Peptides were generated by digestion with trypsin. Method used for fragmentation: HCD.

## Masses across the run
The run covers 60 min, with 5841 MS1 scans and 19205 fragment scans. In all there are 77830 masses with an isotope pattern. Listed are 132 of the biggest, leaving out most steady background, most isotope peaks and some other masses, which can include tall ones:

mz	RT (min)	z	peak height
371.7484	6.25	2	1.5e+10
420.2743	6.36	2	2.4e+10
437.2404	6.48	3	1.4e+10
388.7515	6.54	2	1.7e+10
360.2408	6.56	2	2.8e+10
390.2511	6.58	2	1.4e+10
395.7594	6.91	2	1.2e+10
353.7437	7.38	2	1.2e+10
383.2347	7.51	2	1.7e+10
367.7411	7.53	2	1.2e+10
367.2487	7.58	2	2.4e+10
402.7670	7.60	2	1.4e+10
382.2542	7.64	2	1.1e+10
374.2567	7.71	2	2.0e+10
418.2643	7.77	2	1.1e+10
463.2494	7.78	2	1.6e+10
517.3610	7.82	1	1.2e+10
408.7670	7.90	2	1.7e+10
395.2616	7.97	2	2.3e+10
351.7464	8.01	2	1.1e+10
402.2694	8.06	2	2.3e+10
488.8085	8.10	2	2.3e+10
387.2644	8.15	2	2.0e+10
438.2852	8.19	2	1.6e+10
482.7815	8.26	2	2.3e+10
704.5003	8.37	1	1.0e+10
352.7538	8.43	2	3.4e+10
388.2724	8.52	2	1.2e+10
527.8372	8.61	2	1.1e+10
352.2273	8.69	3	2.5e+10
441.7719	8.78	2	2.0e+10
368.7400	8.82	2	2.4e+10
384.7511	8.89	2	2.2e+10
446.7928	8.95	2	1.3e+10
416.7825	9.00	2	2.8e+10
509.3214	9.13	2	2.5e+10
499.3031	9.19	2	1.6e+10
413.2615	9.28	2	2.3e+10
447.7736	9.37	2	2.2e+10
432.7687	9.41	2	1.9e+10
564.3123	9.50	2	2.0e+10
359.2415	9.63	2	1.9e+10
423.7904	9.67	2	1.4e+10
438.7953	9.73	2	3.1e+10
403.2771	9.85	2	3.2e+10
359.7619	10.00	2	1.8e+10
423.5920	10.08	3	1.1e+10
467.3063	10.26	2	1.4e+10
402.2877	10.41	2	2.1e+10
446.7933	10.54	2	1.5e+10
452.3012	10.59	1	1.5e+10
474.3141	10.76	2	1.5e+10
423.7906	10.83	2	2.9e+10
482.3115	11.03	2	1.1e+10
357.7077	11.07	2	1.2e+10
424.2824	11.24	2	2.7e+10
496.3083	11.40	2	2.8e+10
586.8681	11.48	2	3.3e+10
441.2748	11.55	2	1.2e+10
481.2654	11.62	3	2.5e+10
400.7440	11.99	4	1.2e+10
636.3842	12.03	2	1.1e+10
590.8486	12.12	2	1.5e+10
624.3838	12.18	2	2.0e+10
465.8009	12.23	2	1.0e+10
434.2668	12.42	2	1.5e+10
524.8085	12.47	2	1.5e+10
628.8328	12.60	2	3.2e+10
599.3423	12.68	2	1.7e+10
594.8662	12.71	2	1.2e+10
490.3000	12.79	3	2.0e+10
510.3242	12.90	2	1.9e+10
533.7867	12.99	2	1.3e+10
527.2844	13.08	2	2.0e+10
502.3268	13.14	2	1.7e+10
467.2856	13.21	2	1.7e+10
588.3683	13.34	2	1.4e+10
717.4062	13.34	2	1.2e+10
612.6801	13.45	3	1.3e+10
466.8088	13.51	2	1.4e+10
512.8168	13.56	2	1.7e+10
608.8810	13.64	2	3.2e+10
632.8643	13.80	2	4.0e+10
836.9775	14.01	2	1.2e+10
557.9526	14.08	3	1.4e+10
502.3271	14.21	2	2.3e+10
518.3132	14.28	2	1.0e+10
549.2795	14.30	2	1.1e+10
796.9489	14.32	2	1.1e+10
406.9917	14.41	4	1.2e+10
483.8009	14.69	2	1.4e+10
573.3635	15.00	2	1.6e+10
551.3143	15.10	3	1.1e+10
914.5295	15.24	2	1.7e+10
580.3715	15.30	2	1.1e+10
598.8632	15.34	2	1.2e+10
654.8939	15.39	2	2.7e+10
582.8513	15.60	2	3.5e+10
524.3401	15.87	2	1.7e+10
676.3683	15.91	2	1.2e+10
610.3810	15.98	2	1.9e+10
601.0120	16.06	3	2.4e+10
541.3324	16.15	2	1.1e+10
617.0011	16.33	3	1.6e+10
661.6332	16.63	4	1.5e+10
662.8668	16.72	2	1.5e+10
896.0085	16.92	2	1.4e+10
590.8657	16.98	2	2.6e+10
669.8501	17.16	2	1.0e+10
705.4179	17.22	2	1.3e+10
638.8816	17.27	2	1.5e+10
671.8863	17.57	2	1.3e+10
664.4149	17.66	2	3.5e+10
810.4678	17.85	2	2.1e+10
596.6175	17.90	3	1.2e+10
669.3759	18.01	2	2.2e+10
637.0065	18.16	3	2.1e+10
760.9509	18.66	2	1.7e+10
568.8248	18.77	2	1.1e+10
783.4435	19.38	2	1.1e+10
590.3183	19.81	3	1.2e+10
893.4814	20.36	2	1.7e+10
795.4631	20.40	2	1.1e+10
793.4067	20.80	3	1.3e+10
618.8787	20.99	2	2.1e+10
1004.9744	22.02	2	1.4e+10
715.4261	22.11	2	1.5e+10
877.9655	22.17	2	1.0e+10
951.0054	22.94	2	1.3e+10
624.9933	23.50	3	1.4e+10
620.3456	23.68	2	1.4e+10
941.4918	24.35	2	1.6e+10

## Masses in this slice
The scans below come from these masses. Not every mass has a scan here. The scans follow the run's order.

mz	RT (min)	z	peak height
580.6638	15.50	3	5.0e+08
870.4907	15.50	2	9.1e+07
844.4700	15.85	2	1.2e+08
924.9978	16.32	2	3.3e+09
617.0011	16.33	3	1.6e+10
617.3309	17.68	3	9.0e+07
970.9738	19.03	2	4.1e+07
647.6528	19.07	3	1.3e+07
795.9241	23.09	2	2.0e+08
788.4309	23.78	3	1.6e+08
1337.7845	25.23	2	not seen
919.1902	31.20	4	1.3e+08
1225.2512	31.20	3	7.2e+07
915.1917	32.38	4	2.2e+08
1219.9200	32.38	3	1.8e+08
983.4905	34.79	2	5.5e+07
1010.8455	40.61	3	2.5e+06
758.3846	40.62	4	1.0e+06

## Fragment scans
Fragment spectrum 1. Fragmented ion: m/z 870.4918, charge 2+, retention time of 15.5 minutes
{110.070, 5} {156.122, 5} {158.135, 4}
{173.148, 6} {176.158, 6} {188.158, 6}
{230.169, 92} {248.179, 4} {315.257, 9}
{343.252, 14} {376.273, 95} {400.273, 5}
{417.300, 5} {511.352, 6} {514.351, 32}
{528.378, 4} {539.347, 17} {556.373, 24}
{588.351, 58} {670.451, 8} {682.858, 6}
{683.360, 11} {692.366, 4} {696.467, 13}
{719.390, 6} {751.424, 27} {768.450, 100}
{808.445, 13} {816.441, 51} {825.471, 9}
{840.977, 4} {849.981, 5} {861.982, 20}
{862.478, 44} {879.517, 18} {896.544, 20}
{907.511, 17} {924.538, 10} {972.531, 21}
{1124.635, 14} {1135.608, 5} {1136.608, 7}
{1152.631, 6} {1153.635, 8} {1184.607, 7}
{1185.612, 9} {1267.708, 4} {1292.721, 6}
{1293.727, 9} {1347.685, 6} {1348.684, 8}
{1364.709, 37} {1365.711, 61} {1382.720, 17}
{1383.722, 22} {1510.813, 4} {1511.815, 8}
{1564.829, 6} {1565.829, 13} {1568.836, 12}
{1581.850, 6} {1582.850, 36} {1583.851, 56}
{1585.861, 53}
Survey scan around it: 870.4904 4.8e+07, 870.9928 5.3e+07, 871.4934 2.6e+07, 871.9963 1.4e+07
Proposed peptides:
* (tmt)-LGRPDGVPMPDK(tmt) [99%]
What each peak is: 768.450 b5, 376.273 y1, 230.169 tag ion, 1365.711 b11 iso1, 588.351 y3, 816.441 y5, 1364.709 b11, 751.424 b5-NH3, 556.373 b3, 972.531 y7, 861.982 prec-NH3²⁺, 896.544 a7, 907.511 b7-NH3, 539.347 b3-NH3, 1124.635 a9, 343.252 b1, 808.445 b6-NH3, 924.538 b7, 315.257 a1, 825.471 b6, 1185.612 y9 iso1, 1348.684 b11-NH3 iso1, 1153.635 b9 iso1, 1184.607 y9, 1136.608 b9-NH3 iso1, 719.390 y4, 1347.685 b11-NH3, 682.858 b11²⁺, 1152.631 b9, 400.273 b2, 1135.608 b9-NH3, 528.378 a3

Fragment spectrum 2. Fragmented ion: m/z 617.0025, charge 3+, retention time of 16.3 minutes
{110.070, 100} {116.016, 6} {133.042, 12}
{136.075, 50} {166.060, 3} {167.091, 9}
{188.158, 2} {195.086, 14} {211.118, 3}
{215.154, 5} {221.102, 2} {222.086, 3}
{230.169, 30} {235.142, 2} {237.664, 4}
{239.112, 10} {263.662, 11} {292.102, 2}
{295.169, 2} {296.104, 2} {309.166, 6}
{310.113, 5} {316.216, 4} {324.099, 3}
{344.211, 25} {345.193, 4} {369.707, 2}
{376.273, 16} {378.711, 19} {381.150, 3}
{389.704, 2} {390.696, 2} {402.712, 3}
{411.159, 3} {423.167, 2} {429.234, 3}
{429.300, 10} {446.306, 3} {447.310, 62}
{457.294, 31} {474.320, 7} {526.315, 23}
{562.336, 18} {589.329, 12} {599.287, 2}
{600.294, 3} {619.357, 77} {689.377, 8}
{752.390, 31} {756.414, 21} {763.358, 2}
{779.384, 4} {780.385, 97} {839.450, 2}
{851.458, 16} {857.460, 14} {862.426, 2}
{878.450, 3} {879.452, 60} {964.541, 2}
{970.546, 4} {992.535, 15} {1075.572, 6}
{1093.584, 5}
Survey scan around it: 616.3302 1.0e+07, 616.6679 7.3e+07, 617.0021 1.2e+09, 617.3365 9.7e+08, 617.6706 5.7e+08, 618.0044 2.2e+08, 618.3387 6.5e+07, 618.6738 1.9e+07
Proposed peptides:
* (tmt)-NIC(cam)YVITHGDAK(tmt) [99%]
What each peak is: 110.070 H immonium, 780.385 b4, 619.357 y4, 447.310 y2, 879.452 b5, 136.075 Y immonium, 457.294 b2, 752.390 a4, 230.169 tag ion, 344.211 b1, 756.414 y5, 378.711 y5²⁺, 562.336 y3, 376.273 y1, 851.458 a5, 992.535 b6, 857.460 y6, 195.086 int HG, 589.329 a3, 133.042 C(cam) immonium, 429.300 a2, 239.112 int TH, 167.091 int HG-CO, 1075.572 b7-H2O, 1093.584 b7, 310.113 int HGD, 970.546 y7, 316.216 a1, 211.118 int TH-CO, 600.294 b3-NH3, 429.234 y6²⁺, 381.150 int HGDA, 324.099 int C(cam)Y, 411.159 int THGD, 423.167 int C(cam)YV, 369.707 y5-H2O²⁺, 296.104 int C(cam)Y-CO, 839.450 y6-H2O, 221.102 int TH-H2O, 763.358 b4-NH3, 862.426 b5-NH3, 964.541 a6

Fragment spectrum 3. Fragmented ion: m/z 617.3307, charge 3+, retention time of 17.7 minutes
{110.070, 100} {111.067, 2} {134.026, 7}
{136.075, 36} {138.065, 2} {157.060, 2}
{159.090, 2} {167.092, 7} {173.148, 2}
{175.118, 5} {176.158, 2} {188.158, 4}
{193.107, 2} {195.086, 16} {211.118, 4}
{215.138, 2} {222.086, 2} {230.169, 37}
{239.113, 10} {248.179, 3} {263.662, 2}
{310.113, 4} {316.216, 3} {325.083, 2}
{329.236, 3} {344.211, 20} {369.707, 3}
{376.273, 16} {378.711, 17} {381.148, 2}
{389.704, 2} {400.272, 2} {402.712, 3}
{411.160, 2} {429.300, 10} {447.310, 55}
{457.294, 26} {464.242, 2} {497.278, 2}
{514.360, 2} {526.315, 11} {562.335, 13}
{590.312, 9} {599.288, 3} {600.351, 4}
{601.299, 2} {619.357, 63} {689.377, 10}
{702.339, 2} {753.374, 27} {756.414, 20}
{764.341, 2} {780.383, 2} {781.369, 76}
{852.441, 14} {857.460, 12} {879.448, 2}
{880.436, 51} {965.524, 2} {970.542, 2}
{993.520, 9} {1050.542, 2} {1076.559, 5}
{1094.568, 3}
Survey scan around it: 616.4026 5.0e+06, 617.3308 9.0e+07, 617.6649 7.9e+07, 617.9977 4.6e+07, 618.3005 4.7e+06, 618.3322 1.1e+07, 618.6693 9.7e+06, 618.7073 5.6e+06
Proposed peptides: unknown

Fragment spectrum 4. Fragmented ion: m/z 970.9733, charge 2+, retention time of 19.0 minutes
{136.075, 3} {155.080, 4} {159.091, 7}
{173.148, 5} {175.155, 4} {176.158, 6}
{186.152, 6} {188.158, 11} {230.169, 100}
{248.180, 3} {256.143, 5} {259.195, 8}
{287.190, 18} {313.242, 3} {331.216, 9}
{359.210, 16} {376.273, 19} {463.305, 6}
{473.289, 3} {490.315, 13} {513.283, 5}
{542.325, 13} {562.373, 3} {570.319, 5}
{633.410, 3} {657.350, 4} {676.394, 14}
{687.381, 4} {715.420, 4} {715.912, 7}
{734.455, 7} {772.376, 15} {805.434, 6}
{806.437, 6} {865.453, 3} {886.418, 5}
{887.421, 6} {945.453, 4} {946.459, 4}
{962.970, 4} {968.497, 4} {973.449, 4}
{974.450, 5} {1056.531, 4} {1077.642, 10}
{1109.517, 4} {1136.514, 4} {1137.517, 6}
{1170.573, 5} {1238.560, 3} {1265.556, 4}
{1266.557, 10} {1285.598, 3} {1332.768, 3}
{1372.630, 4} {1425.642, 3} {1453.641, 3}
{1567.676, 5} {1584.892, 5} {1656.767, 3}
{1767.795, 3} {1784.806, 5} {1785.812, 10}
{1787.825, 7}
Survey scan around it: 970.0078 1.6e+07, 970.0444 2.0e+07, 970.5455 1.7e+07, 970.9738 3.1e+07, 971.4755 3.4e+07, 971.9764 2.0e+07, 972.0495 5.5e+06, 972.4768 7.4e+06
Proposed peptides:
* (tmt)-GPWSDNSYEWNK(tmt) [99%]
What each peak is: 230.169 tag ion, 376.273 y1, 287.190 b1, 772.376 b5, 676.394 y3, 490.315 y2, 542.325 a3, 259.195 a1, 159.091 W immonium, 806.437 y4 iso1, 805.434 y4, 570.319 b3, 886.418 b6, 946.459 a7 iso1, 973.449 b7, 1265.556 b9, 1136.514 b8, 657.350 b4, 945.453 a7, 968.497 y5, 136.075 Y immonium, 473.289 y2-NH3

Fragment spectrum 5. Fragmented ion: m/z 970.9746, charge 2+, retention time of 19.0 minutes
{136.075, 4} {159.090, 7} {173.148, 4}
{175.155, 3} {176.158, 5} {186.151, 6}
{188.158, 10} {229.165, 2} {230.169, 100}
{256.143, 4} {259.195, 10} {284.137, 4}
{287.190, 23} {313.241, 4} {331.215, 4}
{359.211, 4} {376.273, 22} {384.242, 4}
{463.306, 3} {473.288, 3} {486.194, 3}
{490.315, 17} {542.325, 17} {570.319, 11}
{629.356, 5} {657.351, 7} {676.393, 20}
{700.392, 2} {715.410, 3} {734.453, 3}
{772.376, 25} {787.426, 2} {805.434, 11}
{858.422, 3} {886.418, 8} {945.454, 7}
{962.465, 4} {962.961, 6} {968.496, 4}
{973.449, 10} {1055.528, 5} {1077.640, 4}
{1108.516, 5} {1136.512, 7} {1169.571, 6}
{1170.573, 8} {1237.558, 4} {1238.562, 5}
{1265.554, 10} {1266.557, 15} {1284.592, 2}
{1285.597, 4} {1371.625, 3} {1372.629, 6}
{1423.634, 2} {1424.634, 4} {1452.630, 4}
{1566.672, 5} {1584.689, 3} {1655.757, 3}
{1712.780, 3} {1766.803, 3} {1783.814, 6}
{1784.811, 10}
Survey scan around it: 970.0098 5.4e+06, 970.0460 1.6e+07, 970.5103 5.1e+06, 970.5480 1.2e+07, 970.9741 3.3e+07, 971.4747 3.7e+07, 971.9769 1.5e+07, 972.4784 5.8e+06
The same precursor as scan 4 and at about the same time. Shared peaks include that scan's b7, b8, b9, y1, y2, y3, y4 and y5.
Proposed peptides:
* (tmt)-GPWSDNSYEWNK(tmt) [99%]
What each peak is: 230.169 tag ion, 772.376 b5, 287.190 b1, 376.273 y1, 676.393 y3, 490.315 y2, 542.325 a3, 1266.557 b9 iso1, 805.434 y4, 570.319 b3, 259.195 a1, 973.449 b7, 1265.554 b9, 886.418 b6, 1170.573 y7 iso1, 1136.512 b8, 159.090 W immonium, 945.454 a7, 657.351 b4, 962.961 prec-NH3²⁺ iso1, 1169.571 y7, 1055.528 y6, 1108.516 a8, 629.356 a4, 1238.562 a9 iso1, 384.242 b2, 256.143 int PW-CO, 284.137 int PW, 136.075 Y immonium, 968.496 y5, 1285.597 y8 iso1, 962.465 prec-NH3²⁺, 1237.558 a9, 1371.625 y9, 858.422 a6, 473.288 y2-NH3, 486.194 int PWSD, 787.426 y4-H2O, 1284.592 y8

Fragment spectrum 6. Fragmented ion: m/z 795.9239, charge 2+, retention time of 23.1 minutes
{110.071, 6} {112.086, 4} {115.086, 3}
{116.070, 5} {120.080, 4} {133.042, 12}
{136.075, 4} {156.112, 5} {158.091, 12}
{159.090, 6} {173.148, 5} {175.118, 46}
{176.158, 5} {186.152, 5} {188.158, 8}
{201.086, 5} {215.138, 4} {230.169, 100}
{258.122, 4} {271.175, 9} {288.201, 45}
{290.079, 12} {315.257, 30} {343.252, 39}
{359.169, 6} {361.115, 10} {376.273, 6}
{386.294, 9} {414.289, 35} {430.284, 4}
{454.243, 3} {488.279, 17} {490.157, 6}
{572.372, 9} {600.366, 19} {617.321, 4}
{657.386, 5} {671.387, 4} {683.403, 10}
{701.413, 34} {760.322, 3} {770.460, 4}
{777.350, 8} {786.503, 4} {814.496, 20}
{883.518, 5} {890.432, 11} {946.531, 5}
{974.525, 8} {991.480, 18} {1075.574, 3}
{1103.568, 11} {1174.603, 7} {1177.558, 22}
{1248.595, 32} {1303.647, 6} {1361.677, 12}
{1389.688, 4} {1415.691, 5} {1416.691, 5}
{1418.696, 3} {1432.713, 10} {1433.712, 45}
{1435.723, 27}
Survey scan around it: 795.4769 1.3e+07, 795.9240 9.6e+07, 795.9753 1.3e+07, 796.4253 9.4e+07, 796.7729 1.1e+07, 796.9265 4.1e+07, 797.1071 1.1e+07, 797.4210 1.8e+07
Proposed peptides:
* (tmt)-LAWTIC(cam)EAELR [99%]
What each peak is: 230.169 tag ion, 175.118 y1, 288.201 y2, 343.252 b1, 414.289 b2, 701.413 b4, 1248.595 y10, 315.257 a1, 1177.558 y9, 814.496 b5, 600.366 b3, 991.480 y8, 488.279 y4, 158.091 y1-NH3, 290.079 int C(cam)E, 133.042 C(cam) immonium, 890.432 y7, 1103.568 b7, 361.115 int C(cam)EA, 683.403 b4-H2O, 386.294 a2, 572.372 a3, 271.175 y2-NH3, 777.350 y6, 974.525 b6, 1174.603 b8, 1303.647 b9, 490.157 int C(cam)EAE, 159.090 W immonium, 359.169 int AWT, 946.531 a6, 201.086 int EA, 617.321 y5, 258.122 int AW, 786.503 a5, 112.086 R-NH3 immonium, 215.138 int TI, 1075.574 a7, 760.322 y6-NH3

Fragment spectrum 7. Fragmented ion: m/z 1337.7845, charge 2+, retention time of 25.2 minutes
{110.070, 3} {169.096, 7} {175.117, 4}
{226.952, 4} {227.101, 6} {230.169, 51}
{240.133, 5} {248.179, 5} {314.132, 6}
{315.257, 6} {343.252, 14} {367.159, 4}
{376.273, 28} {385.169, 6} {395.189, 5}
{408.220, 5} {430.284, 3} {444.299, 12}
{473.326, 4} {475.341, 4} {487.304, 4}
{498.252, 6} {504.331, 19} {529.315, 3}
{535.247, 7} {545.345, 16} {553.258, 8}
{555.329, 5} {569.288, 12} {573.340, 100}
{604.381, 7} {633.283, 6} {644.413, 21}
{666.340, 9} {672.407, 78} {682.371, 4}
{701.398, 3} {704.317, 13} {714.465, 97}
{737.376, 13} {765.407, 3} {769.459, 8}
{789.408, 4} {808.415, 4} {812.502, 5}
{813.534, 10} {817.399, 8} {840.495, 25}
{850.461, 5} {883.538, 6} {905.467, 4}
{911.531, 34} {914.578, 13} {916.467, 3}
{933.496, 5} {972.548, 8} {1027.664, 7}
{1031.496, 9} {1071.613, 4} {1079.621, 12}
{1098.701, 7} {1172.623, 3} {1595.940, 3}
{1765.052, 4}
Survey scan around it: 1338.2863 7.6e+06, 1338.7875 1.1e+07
Proposed peptides:
* (tmt)-LTEVPAAPAPESALAITVPIQK(tmt) [99%]
What each peak is: 573.340 b3, 714.465 y4, 672.407 b4, 230.169 tag ion, 911.531 b7, 376.273 y1, 840.495 b6, 644.413 a4, 504.331 y2, 545.345 a3, 343.252 b1, 914.578 y6, 444.299 b2, 1079.621 b9, 569.288 int PESALA, 813.534 y5, 769.459 b5, 553.258 int PAPESA, 169.096 int PA, 1027.664 y7, 1098.701 y8, 227.101 int PE, 385.169 int APES, 315.257 a1, 883.538 a7, 314.132 int PES, 498.252 int PESAL, 240.133 int PAA, 812.502 a6, 555.329 b3-H2O, 395.189 int PAPE, 408.220 int PAAPA, 487.304 y2-NH3, 1595.940 y13

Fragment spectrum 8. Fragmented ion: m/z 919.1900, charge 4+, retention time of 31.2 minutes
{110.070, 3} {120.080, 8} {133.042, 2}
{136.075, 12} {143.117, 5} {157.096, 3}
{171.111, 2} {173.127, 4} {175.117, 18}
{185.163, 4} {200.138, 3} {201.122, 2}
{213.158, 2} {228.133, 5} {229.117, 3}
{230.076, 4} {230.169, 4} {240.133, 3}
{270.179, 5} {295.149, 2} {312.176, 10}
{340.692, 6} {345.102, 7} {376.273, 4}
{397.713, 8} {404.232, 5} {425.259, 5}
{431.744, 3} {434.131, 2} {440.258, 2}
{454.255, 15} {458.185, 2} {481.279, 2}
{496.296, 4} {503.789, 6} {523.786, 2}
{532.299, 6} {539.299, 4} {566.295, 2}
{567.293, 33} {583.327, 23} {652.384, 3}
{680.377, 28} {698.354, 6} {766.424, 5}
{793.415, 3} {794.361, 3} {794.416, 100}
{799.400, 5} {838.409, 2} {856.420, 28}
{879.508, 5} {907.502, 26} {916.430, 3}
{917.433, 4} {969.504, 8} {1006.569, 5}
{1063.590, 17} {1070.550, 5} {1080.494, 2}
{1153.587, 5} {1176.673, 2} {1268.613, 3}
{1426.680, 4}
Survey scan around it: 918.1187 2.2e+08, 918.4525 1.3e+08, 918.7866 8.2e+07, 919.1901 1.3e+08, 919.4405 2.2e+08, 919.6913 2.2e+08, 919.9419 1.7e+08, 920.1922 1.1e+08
Proposed peptides:
* (tmt)-SSYLNIVGLVGSIDNDFC(cam)GTDM(ox)TIGTDSALHR [99%]
What each peak is: 794.416 b5, 567.293 b3, 856.420 y8, 680.377 b4, 907.502 b6, 583.327 y5, 175.117 y1, 1063.590 b8, 136.075 Y immonium, 312.176 y2, 120.080 F immonium, 969.504 y9, 345.102 int DND, 698.354 y6, 228.133 int LN, 766.424 a5, 270.179 int IVG, 1006.569 b7, 1153.587 y11-CH4SO, 879.508 a6, 404.232 b2, 143.117 int GL-CO, 425.259 y3, 1070.550 y10, 799.400 y7, 230.169 tag ion, 230.076 int DN, 539.299 a3, 1426.680 y14-CH4SO, 185.163 int IV-CO, 173.127 int SI-CO, 496.296 y4, 110.070 H immonium, 157.096 int VG, 200.138 int LN-CO, 652.384 a4, 1268.613 y12-CH4SO, 229.117 int ID, 171.111 int GL, 295.149 y2-NH3, 434.131 int C(cam)GTD, 133.042 C(cam) immonium, 213.158 int IV, 458.185 int IDND, 1176.673 b9, 201.122 int SI, 566.295 y5-NH3, 838.409 y8-H2O

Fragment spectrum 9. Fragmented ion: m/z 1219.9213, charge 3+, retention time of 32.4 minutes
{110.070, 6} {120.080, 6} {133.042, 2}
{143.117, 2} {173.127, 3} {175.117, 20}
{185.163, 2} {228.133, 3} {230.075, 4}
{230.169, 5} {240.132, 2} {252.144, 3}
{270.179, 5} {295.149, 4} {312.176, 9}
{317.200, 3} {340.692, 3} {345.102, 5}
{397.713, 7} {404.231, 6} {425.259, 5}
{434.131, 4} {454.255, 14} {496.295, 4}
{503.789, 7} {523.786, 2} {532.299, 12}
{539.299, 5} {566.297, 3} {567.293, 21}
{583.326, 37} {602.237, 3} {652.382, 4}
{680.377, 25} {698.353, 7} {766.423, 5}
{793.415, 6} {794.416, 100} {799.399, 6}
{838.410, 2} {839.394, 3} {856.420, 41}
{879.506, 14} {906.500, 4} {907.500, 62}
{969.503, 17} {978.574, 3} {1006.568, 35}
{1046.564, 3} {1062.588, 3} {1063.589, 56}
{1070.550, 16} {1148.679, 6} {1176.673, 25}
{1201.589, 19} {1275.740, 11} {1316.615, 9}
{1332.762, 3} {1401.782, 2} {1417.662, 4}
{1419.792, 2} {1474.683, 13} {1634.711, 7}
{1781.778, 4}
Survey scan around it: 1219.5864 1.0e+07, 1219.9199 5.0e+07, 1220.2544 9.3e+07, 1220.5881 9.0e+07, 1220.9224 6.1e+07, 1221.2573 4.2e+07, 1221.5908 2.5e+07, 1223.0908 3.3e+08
Against scan 8, the neutral mass is about 15.99 Da lighter. Recurring here: scan 8's y3, y4, y5, y6, y7, y8, y9 and y10.
Proposed peptides:
* (tmt)-SSYLNIVGLVGSIDNDFC(cam)GTDMTIGTDSALHR [99%]
What each peak is: 794.416 b5, 907.500 b6, 1063.589 b8, 856.420 y8, 583.326 y5, 1006.568 b7, 680.377 b4, 1176.673 b9, 567.293 b3, 175.117 y1, 1201.589 y11, 969.503 y9, 1070.550 y10, 879.506 a6, 1474.683 y14, 1275.740 b10, 1316.615 y12, 312.176 y2, 1634.711 y15, 698.353 y6, 1148.679 a9, 120.080 F immonium, 799.399 y7, 404.231 b2, 110.070 H immonium, 230.169 tag ion, 345.102 int DND, 766.423 a5, 539.299 a3, 425.259 y3, 270.179 int IVG, 1417.662 y13, 496.295 y4, 1781.778 y16, 295.149 y2-NH3, 434.131 int C(cam)GTD, 652.382 a4, 230.075 int DN, 839.394 y8-NH3, 1332.762 b11, 228.133 int LN, 566.297 y5-NH3, 317.200 b1, 978.574 a7, 1046.564 b8-NH3, 1419.792 b12, 133.042 C(cam) immonium, 838.410 y8-H2O, 1401.782 b12-H2O

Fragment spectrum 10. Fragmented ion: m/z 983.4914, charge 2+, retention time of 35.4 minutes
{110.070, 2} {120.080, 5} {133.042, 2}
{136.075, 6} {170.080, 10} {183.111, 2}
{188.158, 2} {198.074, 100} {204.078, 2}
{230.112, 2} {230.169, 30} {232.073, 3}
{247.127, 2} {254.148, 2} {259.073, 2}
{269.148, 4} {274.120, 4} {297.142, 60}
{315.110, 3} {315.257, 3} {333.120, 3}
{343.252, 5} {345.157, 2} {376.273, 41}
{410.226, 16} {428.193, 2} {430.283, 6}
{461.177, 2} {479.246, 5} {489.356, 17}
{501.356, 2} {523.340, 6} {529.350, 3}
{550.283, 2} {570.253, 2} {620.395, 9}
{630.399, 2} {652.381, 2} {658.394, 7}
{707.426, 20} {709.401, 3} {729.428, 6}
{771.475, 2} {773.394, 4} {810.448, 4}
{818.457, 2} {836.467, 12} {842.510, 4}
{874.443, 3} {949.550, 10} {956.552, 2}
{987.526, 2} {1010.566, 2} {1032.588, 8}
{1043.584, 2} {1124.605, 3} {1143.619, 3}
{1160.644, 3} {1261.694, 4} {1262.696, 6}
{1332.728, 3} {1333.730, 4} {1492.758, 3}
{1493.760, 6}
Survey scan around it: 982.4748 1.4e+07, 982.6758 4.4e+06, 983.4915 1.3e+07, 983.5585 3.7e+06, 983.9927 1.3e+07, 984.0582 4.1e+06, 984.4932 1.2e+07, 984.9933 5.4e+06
Proposed peptides: no peptide assigned

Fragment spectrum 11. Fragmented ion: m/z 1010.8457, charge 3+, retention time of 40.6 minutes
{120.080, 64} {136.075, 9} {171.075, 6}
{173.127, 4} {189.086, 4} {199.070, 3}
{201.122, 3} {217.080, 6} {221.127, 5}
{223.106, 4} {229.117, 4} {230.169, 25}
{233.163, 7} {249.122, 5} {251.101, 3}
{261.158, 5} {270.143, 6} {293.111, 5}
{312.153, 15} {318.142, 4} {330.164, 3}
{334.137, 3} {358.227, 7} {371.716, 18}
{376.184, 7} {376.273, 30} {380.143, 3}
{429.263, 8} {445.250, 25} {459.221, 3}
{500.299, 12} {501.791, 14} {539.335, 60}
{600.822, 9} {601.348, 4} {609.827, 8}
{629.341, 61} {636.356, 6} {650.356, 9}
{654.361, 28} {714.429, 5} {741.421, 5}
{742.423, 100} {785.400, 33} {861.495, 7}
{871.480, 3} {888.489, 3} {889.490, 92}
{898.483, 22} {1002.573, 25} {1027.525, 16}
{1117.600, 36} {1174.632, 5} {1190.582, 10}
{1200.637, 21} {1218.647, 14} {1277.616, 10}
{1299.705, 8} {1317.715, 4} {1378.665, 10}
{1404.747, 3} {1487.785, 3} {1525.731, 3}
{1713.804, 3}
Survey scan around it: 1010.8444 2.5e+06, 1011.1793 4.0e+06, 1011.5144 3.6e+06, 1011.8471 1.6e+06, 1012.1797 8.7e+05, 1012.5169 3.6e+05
Proposed peptides:
* (tmt)-QAAELFLDTVSTFTSYELMDYK(tmt) [99%]
What each peak is: 742.423 b5, 889.490 b6, 120.080 F immonium, 629.341 b4, 539.335 y2, 1117.600 b8, 785.400 y4, 376.273 y1, 654.361 y3, 230.169 tag ion, 1002.573 b7, 898.483 y5, 1200.637 b9-H2O, 1027.525 y6, 312.153 int LDT-H2O, 1218.647 b9, 500.299 b3, 1378.665 y9, 1277.616 y8, 1190.582 y7, 136.075 Y immonium, 429.263 b2, 1299.705 b10-H2O, 861.495 a6, 358.227 b1, 376.184 int FLD, 233.163 int LF-CO, 217.080 int DT, 171.075 int ST-H2O, 636.356 y3-H2O, 221.127 int TF-CO, 714.429 a5, 293.111 int YE, 249.122 int TF, 261.158 int LF, 173.127 int TV-CO, 601.348 a4, 189.086 int ST, 223.106 int SY-CO, 229.117 int LD, 1317.715 b10, 199.070 int DT-H2O, 330.164 int LDT, 1525.731 y10, 1713.804 y12, 1404.747 b11, 201.122 int TV, 871.480 b6-H2O, 251.101 int SY, 1487.785 b12-H2O, 380.143 int SYE

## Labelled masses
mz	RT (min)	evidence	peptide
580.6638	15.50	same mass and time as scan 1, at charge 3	(tmt)-LGRPDGVPMPDK(tmt)
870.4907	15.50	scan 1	(tmt)-LGRPDGVPMPDK(tmt)
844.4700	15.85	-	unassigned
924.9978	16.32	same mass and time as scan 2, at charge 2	(tmt)-NIC(cam)YVITHGDAK(tmt)
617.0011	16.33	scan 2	(tmt)-NIC(cam)YVITHGDAK(tmt)
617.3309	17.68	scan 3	unassigned
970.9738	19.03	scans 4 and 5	(tmt)-GPWSDNSYEWNK(tmt)
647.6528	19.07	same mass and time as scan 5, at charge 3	(tmt)-GPWSDNSYEWNK(tmt)
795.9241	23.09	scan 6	(tmt)-LAWTIC(cam)EAELR
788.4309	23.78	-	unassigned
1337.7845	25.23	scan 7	(tmt)-LTEVPAAPAPESALAITVPIQK(tmt)
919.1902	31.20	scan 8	(tmt)-SSYLNIVGLVGSIDNDFC(cam)GTDM(ox)TIGTDSALHR
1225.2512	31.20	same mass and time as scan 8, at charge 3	(tmt)-SSYLNIVGLVGSIDNDFC(cam)GTDM(ox)TIGTDSALHR
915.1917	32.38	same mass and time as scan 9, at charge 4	(tmt)-SSYLNIVGLVGSIDNDFC(cam)GTDMTIGTDSALHR
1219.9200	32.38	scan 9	(tmt)-SSYLNIVGLVGSIDNDFC(cam)GTDMTIGTDSALHR
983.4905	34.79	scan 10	unassigned
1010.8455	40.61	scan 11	(tmt)-QAAELFLDTVSTFTSYELMDYK(tmt)
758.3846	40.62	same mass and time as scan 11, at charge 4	(tmt)-QAAELFLDTVSTFTSYELMDYK(tmt)